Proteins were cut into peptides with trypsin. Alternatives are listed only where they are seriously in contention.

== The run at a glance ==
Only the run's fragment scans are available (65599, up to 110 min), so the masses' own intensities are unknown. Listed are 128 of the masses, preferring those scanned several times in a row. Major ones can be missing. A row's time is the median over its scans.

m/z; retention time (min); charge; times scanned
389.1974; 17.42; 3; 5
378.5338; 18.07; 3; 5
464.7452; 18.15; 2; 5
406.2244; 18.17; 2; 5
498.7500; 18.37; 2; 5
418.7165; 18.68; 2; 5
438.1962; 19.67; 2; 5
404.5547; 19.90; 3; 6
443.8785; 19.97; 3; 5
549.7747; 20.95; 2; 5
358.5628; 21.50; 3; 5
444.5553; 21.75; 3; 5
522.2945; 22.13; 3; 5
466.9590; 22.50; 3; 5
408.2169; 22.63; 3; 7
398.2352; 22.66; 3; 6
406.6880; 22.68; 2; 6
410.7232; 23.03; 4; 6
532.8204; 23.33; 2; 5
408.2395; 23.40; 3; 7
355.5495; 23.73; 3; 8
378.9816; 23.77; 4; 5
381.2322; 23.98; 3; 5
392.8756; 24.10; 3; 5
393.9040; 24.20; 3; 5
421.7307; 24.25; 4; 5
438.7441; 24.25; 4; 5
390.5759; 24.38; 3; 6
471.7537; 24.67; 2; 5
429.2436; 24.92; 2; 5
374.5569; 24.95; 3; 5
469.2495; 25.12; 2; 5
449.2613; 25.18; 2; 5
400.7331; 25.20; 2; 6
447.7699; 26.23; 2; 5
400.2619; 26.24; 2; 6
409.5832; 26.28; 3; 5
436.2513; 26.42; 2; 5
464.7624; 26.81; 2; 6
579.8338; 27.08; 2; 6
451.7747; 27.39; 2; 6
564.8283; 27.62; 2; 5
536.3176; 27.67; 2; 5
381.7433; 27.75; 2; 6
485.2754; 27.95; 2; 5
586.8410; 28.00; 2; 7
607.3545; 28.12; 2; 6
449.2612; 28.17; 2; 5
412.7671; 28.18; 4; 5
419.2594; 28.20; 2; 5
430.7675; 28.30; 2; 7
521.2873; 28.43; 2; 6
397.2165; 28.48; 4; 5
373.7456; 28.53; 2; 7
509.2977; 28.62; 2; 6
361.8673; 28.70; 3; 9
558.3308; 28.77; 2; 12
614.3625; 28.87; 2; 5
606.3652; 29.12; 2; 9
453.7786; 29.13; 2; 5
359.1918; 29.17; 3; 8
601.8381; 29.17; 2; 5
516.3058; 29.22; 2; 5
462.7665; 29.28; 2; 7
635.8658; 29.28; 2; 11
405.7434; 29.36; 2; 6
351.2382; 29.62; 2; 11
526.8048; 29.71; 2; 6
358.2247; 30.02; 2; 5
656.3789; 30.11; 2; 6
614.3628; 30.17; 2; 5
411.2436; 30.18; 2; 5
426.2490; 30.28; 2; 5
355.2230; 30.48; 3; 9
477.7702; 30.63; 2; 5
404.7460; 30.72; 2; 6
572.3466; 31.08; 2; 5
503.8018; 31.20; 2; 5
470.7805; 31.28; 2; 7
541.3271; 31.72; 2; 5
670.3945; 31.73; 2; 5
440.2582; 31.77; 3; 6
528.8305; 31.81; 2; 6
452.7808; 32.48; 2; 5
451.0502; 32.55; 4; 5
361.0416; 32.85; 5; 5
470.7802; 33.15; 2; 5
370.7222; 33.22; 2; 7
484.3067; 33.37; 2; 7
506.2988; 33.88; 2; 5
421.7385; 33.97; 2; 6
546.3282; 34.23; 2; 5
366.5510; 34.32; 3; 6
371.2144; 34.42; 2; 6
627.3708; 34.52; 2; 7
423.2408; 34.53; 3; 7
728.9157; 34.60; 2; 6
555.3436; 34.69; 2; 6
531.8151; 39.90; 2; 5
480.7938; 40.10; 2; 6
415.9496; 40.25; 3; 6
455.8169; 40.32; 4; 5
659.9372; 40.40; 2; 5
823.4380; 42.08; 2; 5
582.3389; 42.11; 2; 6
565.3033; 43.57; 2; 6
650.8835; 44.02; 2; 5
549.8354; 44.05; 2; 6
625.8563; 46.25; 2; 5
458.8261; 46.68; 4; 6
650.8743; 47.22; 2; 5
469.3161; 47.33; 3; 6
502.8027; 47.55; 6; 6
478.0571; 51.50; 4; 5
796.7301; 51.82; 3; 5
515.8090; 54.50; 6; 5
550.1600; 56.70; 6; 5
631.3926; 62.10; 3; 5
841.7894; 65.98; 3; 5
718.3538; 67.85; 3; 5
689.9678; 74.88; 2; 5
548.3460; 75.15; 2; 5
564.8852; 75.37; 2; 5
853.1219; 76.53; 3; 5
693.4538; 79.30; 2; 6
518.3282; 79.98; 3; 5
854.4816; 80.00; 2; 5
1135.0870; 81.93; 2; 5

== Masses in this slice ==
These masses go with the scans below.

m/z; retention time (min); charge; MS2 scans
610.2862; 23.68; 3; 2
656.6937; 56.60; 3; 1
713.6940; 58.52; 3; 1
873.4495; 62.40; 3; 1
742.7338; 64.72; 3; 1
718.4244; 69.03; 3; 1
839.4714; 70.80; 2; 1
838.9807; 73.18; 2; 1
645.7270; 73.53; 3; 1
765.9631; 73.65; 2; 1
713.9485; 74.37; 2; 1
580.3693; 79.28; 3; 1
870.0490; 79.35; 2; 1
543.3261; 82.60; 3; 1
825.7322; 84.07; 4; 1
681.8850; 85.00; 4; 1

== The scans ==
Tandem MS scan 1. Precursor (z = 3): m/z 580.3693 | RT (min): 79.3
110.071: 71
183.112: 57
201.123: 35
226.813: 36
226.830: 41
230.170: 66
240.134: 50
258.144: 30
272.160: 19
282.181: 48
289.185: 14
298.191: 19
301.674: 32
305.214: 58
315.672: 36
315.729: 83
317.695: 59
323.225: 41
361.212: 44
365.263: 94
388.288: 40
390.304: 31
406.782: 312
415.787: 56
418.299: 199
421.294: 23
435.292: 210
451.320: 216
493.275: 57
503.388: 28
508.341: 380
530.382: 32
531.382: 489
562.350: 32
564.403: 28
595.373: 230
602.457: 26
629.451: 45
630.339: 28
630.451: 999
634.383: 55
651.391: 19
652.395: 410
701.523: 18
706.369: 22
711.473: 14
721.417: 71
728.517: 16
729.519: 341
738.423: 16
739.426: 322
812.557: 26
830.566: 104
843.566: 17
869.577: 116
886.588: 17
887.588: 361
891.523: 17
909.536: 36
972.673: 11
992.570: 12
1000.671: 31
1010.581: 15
Best hit: [+304.2071]-LIVVTGLSGSGK[+304.2071]
Est. probability: 0.99
Could also be: none found
Identified fragments: 630.451 (b3), 531.382 (b2), 652.395 (y4), 508.341 (y2), 887.588 (b6), 729.519 (b4), 739.426 (y5), 595.373 (y3), 451.320 (y1), 418.299 (b1), 869.577 (b6-H2O), 830.566 (b5), 721.417 (y5-H2O), 317.695 (y4-H2O 2+), 305.214 (cleaved tag), 183.112 (internal VT-H2O), 634.383 (y4-H2O), 240.134 (internal VTG-H2O), 361.212 (y5-H2O 2+), 909.536 (y7), 201.123 (internal VT), 390.304 (a1), 1000.671 (b7), 258.144 (internal VTG), 503.388 (a2), 602.457 (a3), 812.557 (b5-H2O), 298.191 (y3 2+), 272.160 (internal TGL), 701.523 (a4), 891.523 (y7-H2O), 1010.581 (y8), 289.185 (y3-H2O 2+), 992.570 (y8-H2O), 972.673 (a7)

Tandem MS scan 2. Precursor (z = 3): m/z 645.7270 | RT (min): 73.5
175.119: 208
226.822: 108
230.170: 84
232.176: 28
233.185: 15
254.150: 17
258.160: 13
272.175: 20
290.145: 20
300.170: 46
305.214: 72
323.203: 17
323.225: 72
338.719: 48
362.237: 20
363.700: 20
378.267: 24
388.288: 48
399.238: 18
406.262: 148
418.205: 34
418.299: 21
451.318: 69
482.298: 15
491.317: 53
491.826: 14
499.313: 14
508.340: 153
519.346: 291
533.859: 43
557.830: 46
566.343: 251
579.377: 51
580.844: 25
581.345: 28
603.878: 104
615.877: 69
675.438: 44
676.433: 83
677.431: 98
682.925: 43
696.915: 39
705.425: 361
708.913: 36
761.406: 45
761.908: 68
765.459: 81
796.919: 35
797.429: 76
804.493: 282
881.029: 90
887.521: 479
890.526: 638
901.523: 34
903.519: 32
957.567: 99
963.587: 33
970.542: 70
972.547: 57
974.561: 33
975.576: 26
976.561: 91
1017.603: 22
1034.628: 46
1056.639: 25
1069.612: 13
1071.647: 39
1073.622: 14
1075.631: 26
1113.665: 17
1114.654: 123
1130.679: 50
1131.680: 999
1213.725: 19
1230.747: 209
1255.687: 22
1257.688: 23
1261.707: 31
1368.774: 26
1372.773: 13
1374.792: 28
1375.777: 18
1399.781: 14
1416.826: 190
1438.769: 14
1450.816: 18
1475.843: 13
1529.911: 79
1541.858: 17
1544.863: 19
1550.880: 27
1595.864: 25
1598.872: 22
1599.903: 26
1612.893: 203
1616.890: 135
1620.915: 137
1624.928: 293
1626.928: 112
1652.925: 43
Best hit: [+304.2071]-TLWVPALK[+304.2071]QDR
Est. probability: 0.99
Could also be: none found
Identified fragments: 1131.680 (y7), 705.425 (b3), 519.346 (b2), 804.493 (b4), 566.343 (y7 2+), 1230.747 (y8), 175.119 (y1), 1416.826 (y9), 406.262 (b1), 1114.654 (y7-NH3), 957.567 (internal PALK[+304.2071]QD), 677.431 (a3), 881.029 (b10 2+), 765.459 (y10 2+), 1529.911 (y10), 305.214 (cleaved tag), 615.877 (y8 2+), 1034.628 (y6), 300.170 (internal LW), 557.830 (y7-NH3 2+), 708.913 (y9 2+), 418.205 (y3), 963.587 (y5), 378.267 (a1), 1017.603 (y6-NH3), 290.145 (y2), 272.175 (internal LW-CO), 1213.725 (y8-NH3), 399.238 (internal LWV), 1113.665 (y7-H2O), 482.298 (y5 2+)

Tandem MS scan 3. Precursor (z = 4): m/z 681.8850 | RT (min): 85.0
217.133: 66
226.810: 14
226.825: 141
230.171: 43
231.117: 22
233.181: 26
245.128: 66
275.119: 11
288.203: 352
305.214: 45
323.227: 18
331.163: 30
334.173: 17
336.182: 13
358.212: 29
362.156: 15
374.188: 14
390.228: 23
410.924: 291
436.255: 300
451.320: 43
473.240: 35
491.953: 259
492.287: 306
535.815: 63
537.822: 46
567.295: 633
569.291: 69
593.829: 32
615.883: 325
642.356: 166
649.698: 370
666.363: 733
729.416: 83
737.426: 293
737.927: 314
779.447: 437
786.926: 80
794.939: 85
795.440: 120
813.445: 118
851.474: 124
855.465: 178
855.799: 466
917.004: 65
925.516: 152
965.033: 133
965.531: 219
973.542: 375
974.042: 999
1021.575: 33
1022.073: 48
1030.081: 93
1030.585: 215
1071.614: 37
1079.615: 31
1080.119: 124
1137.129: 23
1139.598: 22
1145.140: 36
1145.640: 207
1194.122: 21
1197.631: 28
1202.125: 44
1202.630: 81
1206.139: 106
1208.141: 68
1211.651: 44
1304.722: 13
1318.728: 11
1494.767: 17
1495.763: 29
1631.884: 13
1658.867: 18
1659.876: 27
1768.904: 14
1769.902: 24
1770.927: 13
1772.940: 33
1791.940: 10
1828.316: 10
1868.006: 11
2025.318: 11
Best hit: [+304.2071]-MMVLPFLDAGDK[+304.2071]RPQELR
Est. probability: 0.99
Could also be: none found
Identified fragments: 666.363 (b3), 567.295 (b2), 779.447 (b4), 973.542 (y14 2+), 288.203 (y2), 615.883 (y7 2+), 737.927 (y10 2+ iso1), 492.287 (y10 3+ iso1), 436.255 (b1), 737.426 (y10 2+), 410.924 (y7 3+), 491.953 (y10 3+), 965.531 (y14-NH3 2+ iso1), 1030.585 (y15 2+ iso1), 1145.640 (b15-H2O 2+), 642.356 (y5), 965.033 (y14-NH3 2+), 851.474 (y12 2+), 795.440 (y11 2+ iso1), 1030.081 (y15 2+), 794.939 (y11 2+), 217.133 (internal PF-CO), 245.128 (internal PF), 1022.073 (y15-NH3 2+ iso1), 305.214 (cleaved tag), 1145.140 (y17 2+), 473.240 (internal PFLD), 1021.575 (y15-NH3 2+), 1079.615 (y16 2+), 358.212 (internal LPF), 1495.763 (b11 iso1), 231.117 (internal MV), 1494.767 (b11)

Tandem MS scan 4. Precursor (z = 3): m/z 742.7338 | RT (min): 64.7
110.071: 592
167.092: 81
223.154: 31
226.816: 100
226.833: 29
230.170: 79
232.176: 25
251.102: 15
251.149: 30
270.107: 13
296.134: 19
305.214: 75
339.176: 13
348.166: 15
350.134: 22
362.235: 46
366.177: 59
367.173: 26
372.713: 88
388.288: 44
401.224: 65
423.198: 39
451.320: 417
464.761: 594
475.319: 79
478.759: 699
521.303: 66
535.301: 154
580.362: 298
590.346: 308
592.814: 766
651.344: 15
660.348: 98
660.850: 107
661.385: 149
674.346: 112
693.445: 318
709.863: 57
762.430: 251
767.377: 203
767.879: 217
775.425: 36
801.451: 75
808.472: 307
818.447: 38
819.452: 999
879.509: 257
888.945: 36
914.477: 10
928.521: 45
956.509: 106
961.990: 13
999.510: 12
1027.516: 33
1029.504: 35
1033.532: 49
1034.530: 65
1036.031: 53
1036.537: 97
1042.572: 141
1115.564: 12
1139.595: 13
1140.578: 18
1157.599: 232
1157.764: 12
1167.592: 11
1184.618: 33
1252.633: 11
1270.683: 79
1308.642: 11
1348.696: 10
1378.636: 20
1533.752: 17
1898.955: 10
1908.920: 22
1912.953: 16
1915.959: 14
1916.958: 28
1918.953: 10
Best hit: [+304.2071]-GIDATGHIDYADLEK[+304.2071]
Est. probability: 0.99
Could also be: none found
Identified fragments: 819.452 (b6), 592.814 (b9 2+), 478.759 (b7 2+), 110.071 (imm(H)), 451.320 (y1), 693.445 (y3), 590.346 (b3), 808.472 (y4), 580.362 (y2), 879.509 (y5), 762.430 (b5), 1157.599 (y7), 767.879 (b12 2+ iso1), 767.377 (b12 2+), 535.301 (b8 2+), 661.385 (b4), 1042.572 (y6), 674.346 (b10 2+), 956.509 (b7), 475.319 (b2), 1270.683 (y8), 305.214 (cleaved tag), 366.177 (internal HID), 709.863 (b11 2+), 362.235 (b1), 928.521 (a7), 423.198 (internal GHID), 1184.618 (b9), 223.154 (internal HI-CO), 251.149 (internal HI), 367.173 (internal ATGH), 350.134 (internal DYA), 296.134 (internal TGH), 1140.578 (y7-NH3), 1533.752 (b12), 1139.595 (y7-H2O)

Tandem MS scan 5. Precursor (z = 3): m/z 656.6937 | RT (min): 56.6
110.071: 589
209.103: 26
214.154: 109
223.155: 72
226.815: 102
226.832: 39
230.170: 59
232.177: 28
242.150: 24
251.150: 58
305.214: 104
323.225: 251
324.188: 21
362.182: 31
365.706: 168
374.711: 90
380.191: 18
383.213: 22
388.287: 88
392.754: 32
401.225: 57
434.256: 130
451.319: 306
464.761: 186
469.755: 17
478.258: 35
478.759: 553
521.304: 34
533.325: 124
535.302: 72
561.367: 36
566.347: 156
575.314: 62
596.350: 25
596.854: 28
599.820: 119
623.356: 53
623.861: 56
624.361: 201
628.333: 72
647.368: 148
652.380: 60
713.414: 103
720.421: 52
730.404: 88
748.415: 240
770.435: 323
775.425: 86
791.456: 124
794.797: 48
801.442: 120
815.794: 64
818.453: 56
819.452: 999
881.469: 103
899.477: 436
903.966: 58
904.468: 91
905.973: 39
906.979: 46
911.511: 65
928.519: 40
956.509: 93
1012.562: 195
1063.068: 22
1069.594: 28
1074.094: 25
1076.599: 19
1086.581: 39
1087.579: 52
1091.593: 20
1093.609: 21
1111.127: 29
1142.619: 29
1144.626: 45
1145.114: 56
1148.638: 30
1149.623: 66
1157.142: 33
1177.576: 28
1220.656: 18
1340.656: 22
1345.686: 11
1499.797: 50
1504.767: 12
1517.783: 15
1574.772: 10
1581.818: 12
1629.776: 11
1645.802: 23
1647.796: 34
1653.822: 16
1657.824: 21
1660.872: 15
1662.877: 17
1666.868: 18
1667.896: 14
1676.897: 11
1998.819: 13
Best hit: [+304.2071]-EVNTAHIEGFDK[+304.2071]
Est. probability: 0.99
Could also be: none found
Identified fragments: 819.452 (b5), 110.071 (imm(H)), 478.759 (b6 2+), 899.477 (y5), 770.435 (y4), 451.319 (y1), 748.415 (b4), 1012.562 (y6), 566.347 (y2), 647.368 (b3), 434.256 (b1), 533.325 (b2), 791.456 (a5), 801.442 (b5-H2O), 599.820 (b8 2+), 305.214 (cleaved tag), 713.414 (y3), 881.469 (y5-H2O), 956.509 (b6), 730.404 (b4-H2O), 535.302 (b7 2+), 223.155 (internal HI-CO), 628.333 (b9 2+), 1149.623 (y7), 575.314 (y7 2+), 251.150 (internal HI), 720.421 (a4), 928.519 (a6), 362.182 (internal HIE-H2O), 1069.594 (b7), 209.103 (internal AH), 1220.656 (y8), 380.191 (internal HIE), 469.755 (b6-H2O 2+)

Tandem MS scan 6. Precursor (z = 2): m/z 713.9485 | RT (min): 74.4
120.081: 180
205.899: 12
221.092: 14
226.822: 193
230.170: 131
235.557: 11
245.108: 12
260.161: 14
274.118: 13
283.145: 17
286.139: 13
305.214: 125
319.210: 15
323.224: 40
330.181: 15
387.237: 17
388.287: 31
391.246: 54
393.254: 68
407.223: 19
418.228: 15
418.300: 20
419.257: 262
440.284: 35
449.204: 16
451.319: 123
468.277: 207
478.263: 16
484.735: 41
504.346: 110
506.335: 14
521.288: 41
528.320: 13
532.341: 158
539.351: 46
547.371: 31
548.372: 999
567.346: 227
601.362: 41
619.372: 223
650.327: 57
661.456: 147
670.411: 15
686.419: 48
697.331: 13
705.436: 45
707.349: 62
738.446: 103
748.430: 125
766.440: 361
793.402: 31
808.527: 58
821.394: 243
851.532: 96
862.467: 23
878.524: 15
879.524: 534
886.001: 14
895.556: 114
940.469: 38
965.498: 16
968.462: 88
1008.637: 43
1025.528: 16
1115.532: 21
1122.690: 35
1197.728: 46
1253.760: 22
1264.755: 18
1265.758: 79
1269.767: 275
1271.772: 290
Best hit: [+304.2071]-NISFLPK[+304.2071]
Est. probability: 0.99
Could also be: none found
Identified fragments: 548.372 (y2), 879.524 (b5), 766.440 (b4), 419.257 (b1), 619.372 (b3), 120.081 (imm(F)), 532.341 (b2), 661.456 (y3), 305.214 (cleaved tag), 748.430 (b4-H2O), 451.319 (y1), 895.556 (y5), 504.346 (a2), 738.446 (a4), 851.532 (a5), 808.527 (y4), 705.436 (precursor-NH3 2+), 1008.637 (y6), 601.362 (b3-H2O), 878.524 (y5-NH3)

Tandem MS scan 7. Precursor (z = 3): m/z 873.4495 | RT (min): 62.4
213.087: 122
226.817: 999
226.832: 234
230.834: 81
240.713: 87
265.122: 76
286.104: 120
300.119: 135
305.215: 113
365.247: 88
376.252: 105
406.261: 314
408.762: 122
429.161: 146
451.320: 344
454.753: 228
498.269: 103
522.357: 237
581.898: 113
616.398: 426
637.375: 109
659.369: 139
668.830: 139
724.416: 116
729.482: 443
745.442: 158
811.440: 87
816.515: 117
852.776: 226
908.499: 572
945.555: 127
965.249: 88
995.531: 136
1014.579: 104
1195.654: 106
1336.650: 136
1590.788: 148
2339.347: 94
Best hit: [+304.2071]-TPIISESYSPDESPSSDAK[+304.2071]
Est. probability: 0.99
Could also be: none found
Identified fragments: 908.499 (y6), 729.482 (b4), 616.398 (b3), 451.320 (y1), 406.261 (b1), 522.357 (y2), 454.753 (y6 2+), 429.161 (internal SPDE), 668.830 (y10 2+), 995.531 (y7), 1336.650 (y10), 300.119 (internal SPD), 945.555 (b6), 213.087 (internal PD), 816.515 (b5), 724.416 (y4), 305.215 (cleaved tag), 1195.654 (b8), 1014.579 (b7-H2O), 498.269 (y7 2+), 811.440 (y5)

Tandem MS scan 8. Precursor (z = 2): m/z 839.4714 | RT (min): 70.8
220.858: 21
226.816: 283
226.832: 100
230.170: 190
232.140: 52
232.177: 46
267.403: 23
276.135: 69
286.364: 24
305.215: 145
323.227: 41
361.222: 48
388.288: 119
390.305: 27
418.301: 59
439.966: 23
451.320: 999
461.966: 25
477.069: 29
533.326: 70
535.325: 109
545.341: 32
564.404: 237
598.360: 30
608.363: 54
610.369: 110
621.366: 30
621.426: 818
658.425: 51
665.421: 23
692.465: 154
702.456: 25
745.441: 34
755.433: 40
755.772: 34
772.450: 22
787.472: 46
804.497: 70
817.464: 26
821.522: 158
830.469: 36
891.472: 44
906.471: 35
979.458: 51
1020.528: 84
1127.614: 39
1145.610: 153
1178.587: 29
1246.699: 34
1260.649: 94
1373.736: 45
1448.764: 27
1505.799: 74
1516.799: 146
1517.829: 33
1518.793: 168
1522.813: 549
Best hit: [+304.2071]-IDQTEEILGVTR
Est. probability: 0.90
Could also be: none found
Identified fragments: 1145.610 (y10), 305.215 (cleaved tag), 1260.649 (y11), 1020.528 (b6), 533.326 (b2), 418.301 (b1), 658.425 (y6), 787.472 (y7), 891.472 (b5), 1127.614 (y10-H2O), 830.469 (precursor-H2O 2+), 1246.699 (b8), 545.341 (y5), 390.305 (a1)

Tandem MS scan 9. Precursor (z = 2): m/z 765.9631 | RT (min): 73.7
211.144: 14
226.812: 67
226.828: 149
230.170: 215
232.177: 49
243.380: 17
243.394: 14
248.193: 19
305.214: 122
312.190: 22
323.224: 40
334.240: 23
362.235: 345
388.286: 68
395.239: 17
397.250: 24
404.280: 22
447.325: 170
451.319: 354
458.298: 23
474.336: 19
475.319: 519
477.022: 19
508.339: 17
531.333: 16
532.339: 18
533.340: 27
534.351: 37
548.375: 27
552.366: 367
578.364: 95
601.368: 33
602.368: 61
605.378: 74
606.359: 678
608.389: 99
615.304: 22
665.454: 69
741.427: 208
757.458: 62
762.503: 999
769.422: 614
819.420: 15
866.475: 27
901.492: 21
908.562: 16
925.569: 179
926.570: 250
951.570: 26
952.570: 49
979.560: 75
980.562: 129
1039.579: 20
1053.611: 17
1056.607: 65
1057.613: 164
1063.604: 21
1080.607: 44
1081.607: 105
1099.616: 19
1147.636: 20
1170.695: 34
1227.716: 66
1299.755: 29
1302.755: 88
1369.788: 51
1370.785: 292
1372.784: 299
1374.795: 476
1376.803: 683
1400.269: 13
Best hit: [+304.2071]-GIMYPLTK[+304.2071]
Est. probability: 0.99
Could also be: none found
Identified fragments: 762.503 (y4), 606.359 (b3), 769.422 (b4), 475.319 (b2), 552.366 (y2), 451.319 (y1), 362.235 (b1), 741.427 (a4), 925.569 (y5), 447.325 (a2), 305.214 (cleaved tag), 578.364 (a3), 979.560 (b6), 665.454 (y3), 1056.607 (y6), 1080.607 (b7), 534.351 (y2-H2O), 866.475 (b5), 951.570 (a6), 334.240 (a1), 312.190 (internal PLT), 1039.579 (y6-NH3), 211.144 (internal PL)

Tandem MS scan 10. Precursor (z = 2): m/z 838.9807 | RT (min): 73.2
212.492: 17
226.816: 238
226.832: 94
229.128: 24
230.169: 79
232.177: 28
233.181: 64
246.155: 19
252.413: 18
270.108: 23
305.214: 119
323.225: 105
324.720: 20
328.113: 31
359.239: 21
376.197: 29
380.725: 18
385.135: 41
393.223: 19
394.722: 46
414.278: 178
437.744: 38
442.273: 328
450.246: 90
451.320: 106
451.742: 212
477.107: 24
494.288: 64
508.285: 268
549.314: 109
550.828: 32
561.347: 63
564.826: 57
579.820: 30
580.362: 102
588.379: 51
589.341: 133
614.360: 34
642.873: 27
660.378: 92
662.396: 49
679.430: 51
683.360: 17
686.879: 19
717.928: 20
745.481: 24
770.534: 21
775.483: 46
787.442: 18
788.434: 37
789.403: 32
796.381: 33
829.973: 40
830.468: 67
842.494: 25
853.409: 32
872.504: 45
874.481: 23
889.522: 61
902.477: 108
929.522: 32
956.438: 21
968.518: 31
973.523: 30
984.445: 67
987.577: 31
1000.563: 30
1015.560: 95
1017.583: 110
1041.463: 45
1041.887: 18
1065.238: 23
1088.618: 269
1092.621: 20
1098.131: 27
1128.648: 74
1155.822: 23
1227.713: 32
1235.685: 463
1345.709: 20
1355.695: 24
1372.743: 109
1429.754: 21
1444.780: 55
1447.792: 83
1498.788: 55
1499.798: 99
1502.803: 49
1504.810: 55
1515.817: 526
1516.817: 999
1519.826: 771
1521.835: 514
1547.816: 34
Best hit: [+304.2071]-HFAQNLIVGFAR
Est. probability: 0.99
Could also be: none found
Identified fragments: 1235.685 (y11), 442.273 (b1), 1088.618 (y10), 508.285 (b6 2+), 414.278 (a1), 589.341 (b2), 305.214 (cleaved tag), 1017.583 (y9), 549.314 (y5), 902.477 (b5), 1015.560 (b6), 660.378 (b3), 450.246 (y4), 1128.648 (b7), 830.468 (precursor-NH3 2+), 561.347 (a2), 889.522 (y8), 564.826 (b7 2+), 662.396 (y6), 775.483 (y7), 872.504 (y8-NH3), 829.973 (precursor-H2O 2+), 788.434 (b4), 614.360 (b8 2+), 1227.713 (b8), 1000.563 (y9-NH3), 376.197 (y3-NH3), 642.873 (b9 2+), 229.128 (y2-NH3), 874.481 (a5), 393.223 (y3), 246.155 (y2)

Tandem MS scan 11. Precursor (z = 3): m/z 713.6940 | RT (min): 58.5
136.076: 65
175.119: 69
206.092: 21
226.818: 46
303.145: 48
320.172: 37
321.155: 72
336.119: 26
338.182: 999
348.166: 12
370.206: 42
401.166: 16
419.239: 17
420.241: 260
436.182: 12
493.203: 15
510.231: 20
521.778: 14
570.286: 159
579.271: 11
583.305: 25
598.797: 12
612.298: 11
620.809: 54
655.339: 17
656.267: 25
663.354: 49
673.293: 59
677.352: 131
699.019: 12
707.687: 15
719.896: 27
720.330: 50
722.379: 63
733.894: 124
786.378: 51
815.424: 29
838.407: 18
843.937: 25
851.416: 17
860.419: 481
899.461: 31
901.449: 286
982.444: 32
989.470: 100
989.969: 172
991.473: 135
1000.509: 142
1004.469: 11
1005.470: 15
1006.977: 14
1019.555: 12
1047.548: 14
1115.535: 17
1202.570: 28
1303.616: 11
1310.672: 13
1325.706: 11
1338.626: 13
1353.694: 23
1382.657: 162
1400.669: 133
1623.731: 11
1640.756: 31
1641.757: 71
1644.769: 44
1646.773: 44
Best hit: [+304.2071]-DYRPTSDTLIYGDYR
Est. probability: 0.99
Could also be: none found
Identified fragments: 338.182 (y2), 860.419 (y14 2+), 901.449 (b13 2+), 420.241 (b1), 1382.657 (y12-H2O), 570.286 (b7 2+), 1000.509 (y8), 1400.669 (y12), 677.352 (b9 2+), 733.894 (b10 2+), 321.155 (y2-NH3), 175.119 (y1), 136.076 (imm(Y)), 722.379 (b3-NH3), 673.293 (y5), 620.809 (b8 2+), 786.378 (y6), 370.206 (b3 2+), 320.172 (y2-H2O), 899.461 (y7), 815.424 (b11 2+), 1202.570 (y10), 336.119 (internal YGD), 656.267 (y5-NH3), 583.305 (b2), 843.937 (b12 2+), 1353.694 (b9), 510.231 (y4), 1115.535 (y9), 851.416 (y14-H2O 2+), 401.166 (internal PTSD), 707.687 (precursor-H2O 3+), 493.203 (y4-NH3), 436.182 (y3-NH3), 612.298 (b8-NH3 2+), 1303.616 (y11), 1325.706 (a9)

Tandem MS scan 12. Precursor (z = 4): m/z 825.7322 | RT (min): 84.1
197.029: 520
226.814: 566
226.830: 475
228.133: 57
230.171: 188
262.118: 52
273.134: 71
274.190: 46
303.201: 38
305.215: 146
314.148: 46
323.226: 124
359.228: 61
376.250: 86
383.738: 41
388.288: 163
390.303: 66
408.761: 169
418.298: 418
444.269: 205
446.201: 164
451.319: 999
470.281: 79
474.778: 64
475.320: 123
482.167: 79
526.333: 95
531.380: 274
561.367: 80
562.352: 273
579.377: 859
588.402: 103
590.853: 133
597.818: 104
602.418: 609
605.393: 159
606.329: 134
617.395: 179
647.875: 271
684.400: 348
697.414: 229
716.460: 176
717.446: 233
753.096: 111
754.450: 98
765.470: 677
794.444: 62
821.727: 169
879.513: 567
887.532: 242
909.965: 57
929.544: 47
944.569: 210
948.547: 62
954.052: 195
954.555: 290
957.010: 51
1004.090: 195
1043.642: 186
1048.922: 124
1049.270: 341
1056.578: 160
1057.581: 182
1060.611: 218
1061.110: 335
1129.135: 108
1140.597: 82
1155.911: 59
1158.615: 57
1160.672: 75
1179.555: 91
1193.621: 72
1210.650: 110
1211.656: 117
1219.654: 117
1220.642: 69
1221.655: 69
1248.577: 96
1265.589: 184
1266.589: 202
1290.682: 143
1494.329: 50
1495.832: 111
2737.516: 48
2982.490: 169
Best hit: [+304.2071]-AVLEVAGVHNVLAK[+304.2071]AYGSTNPINVVR
Est. probability: 0.99
Could also be: none found
Identified fragments: 1061.110 (y17 2+ iso1), 954.555 (y15 2+ iso1), 647.875 (b10 2+), 717.446 (b4), 697.414 (b11 2+), 1060.611 (y17 2+), 944.569 (b7), 954.052 (y15 2+), 1043.642 (b8), 1057.581 (y10 iso1), 1056.578 (y10), 305.215 (cleaved tag), 1290.682 (y12), 590.853 (b9 2+), 475.320 (b2), 1219.654 (y11), 753.096 (y18 3+), 1129.135 (y18 2+), 588.402 (b3), 376.250 (b1), 794.444 (y7-NH3), 274.190 (y2)

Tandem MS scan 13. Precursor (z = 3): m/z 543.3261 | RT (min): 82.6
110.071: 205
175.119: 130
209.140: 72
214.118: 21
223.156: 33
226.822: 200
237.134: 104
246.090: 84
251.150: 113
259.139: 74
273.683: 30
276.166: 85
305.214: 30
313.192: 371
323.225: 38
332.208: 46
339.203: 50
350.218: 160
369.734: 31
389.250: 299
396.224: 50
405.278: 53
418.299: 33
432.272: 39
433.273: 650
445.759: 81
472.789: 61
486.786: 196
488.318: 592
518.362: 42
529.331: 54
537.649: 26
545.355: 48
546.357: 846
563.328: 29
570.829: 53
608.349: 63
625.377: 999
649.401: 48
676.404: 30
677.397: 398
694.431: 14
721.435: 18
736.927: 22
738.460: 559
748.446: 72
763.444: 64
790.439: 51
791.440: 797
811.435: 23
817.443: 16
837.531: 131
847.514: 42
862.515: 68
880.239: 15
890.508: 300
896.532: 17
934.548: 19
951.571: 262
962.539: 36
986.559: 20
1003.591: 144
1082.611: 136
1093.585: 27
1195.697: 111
Best hit: [+304.2071]-QLMNVLHVITR
Est. probability: 0.99
Could also be: none found
Identified fragments: 625.377 (y5), 546.357 (b2), 791.440 (b4), 433.273 (b1), 488.318 (y4), 738.460 (y6), 677.397 (b3), 313.192 (y5 2+), 890.508 (b5), 389.250 (y3), 951.571 (y8), 110.071 (imm(H)), 350.218 (internal VLH), 1003.591 (b6), 1082.611 (y9), 837.531 (y7), 175.119 (y1), 251.150 (internal LH), 1195.697 (y10), 237.134 (internal HV), 276.166 (y2), 246.090 (internal MN), 259.139 (y2-NH3), 209.140 (internal HV-CO), 862.515 (a5), 763.444 (a4), 608.349 (y5-NH3), 529.331 (b2-NH3), 570.829 (b7 2+), 405.278 (a1), 649.401 (a3), 518.362 (a2), 223.156 (internal LH-CO), 369.734 (y6 2+), 305.214 (cleaved tag), 537.649 (precursor-NH3 3+), 214.118 (internal NV), 986.559 (b6-NH3), 934.548 (y8-NH3), 721.435 (y6-NH3)

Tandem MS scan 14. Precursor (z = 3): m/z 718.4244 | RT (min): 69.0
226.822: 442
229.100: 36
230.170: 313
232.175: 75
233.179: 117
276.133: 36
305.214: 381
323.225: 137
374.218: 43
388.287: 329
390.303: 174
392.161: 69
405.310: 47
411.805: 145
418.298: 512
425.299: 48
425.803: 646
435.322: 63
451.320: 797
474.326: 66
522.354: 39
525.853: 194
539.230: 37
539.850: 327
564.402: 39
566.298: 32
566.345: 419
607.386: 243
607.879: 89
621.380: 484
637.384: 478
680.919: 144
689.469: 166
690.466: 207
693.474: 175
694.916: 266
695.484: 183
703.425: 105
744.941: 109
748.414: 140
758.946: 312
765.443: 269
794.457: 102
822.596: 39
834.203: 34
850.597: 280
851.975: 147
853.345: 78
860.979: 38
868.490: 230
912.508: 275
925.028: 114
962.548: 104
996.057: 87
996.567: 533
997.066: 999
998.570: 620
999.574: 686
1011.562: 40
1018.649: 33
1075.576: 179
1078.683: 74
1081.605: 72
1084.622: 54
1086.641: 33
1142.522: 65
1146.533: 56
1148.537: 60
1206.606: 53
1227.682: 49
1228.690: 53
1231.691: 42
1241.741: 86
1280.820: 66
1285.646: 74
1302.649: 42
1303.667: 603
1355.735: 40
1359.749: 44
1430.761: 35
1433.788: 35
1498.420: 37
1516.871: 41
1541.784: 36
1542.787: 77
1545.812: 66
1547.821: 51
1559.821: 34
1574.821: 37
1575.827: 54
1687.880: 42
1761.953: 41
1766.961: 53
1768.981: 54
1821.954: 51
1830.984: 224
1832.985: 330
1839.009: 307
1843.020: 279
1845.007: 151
Best hit: [+304.2071]-LK[+304.2071]PMYFQADK[+304.2071]
Est. probability: 0.99
Could also be: none found
Identified fragments: 451.320 (y1), 425.803 (b2 2+), 1303.667 (y8), 418.298 (b1), 621.380 (b5 2+), 637.384 (y3), 566.345 (y2), 305.214 (cleaved tag), 539.850 (b4 2+), 758.946 (b7 2+), 850.597 (b2), 912.508 (y5), 765.443 (y4), 694.916 (b6 2+), 868.490 (y9 2+), 1075.576 (y6), 390.303 (a1), 851.975 (b9 2+), 748.414 (y4-NH3), 794.457 (b8 2+), 1241.741 (b5), 1285.646 (y8-H2O), 1078.683 (b4), 392.161 (internal PMY), 474.326 (b3 2+), 1206.606 (y7), 374.218 (y4-H2O 2+), 1516.871 (b7), 822.596 (a2), 539.230 (internal PMYF), 276.133 (internal FQ), 229.100 (internal PM)

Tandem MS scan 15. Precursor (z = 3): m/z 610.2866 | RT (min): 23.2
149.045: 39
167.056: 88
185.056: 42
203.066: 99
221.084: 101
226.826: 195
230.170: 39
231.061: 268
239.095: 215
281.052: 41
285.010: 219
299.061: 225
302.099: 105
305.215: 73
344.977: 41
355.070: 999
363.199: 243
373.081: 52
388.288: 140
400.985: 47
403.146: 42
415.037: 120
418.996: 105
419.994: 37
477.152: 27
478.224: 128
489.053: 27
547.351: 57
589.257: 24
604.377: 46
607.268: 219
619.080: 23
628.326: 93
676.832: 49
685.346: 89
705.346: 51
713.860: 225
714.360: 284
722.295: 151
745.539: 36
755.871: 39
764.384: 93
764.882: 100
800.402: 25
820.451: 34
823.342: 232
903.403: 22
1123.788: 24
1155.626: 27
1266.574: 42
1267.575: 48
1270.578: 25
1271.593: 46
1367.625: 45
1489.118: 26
Best hit: DDATGNK[+304.2071]TDEDSTR
Est. probability: 0.99
Could also be: none found
Identified fragments: 714.360 (y10 2+ iso1), 231.061 (b2), 363.199 (y3), 823.342 (y7), 713.860 (y10 2+), 607.268 (y5), 722.295 (y6), 478.224 (y4), 302.099 (b3), 764.882 (y11 2+ iso1), 203.066 (a2), 628.326 (y8 2+), 764.384 (y11 2+), 685.346 (y9 2+), 305.215 (cleaved tag), 705.346 (y10-NH3 2+), 676.832 (y9-NH3 2+), 604.377 (internal GNK[+304.2071]), 403.146 (b4), 755.871 (y11-NH3 2+), 589.257 (y5-H2O)

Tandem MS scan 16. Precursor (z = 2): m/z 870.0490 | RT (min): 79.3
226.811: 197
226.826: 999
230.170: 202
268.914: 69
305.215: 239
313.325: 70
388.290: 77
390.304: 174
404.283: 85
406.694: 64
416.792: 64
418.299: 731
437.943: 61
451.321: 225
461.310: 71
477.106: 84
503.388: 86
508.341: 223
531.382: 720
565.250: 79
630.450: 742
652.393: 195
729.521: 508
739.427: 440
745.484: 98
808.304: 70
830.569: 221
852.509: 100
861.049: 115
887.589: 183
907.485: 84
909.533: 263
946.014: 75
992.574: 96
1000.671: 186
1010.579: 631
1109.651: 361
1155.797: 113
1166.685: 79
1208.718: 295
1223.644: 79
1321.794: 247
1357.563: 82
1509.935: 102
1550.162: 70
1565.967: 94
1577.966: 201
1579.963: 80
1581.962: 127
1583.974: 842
The same neutral mass as scan 1, at another charge and at about the same time. Recurring here: that scan's b6, b7, y1, y2, y4, y5, y7 and y8.
Best hit: [+304.2071]-LIVVTGLSGSGK[+304.2071]
Est. probability: 0.99
Could also be: none found
Identified fragments: 630.450 (b3), 418.299 (b1), 531.382 (b2), 1010.579 (y8), 729.521 (b4), 739.427 (y5), 1109.651 (y9), 1208.718 (y10), 909.533 (y7), 1321.794 (y11), 305.215 (cleaved tag), 451.321 (y1), 508.341 (y2), 830.569 (b5), 652.393 (y4), 1000.671 (b7), 887.589 (b6), 390.304 (a1), 861.049 (precursor-H2O 2+), 852.509 (y6), 992.574 (y8-H2O), 503.388 (a2)

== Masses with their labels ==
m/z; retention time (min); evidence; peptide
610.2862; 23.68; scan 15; DDATGNK[+304.2071]TDEDSTR
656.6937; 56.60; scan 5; [+304.2071]-EVNTAHIEGFDK[+304.2071]
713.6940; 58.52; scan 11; [+304.2071]-DYRPTSDTLIYGDYR
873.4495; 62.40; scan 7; [+304.2071]-TPIISESYSPDESPSSDAK[+304.2071]
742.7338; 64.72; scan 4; [+304.2071]-GIDATGHIDYADLEK[+304.2071]
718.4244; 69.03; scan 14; [+304.2071]-LK[+304.2071]PMYFQADK[+304.2071]
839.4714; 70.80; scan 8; [+304.2071]-IDQTEEILGVTR
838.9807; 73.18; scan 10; [+304.2071]-HFAQNLIVGFAR
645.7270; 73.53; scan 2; [+304.2071]-TLWVPALK[+304.2071]QDR
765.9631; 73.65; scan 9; [+304.2071]-GIMYPLTK[+304.2071]
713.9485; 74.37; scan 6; [+304.2071]-NISFLPK[+304.2071]
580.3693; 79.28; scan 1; [+304.2071]-LIVVTGLSGSGK[+304.2071]
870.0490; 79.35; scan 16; [+304.2071]-LIVVTGLSGSGK[+304.2071]
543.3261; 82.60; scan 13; [+304.2071]-QLMNVLHVITR
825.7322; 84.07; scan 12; [+304.2071]-AVLEVAGVHNVLAK[+304.2071]AYGSTNPINVVR
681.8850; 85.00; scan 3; [+304.2071]-MMVLPFLDAGDK[+304.2071]RPQELR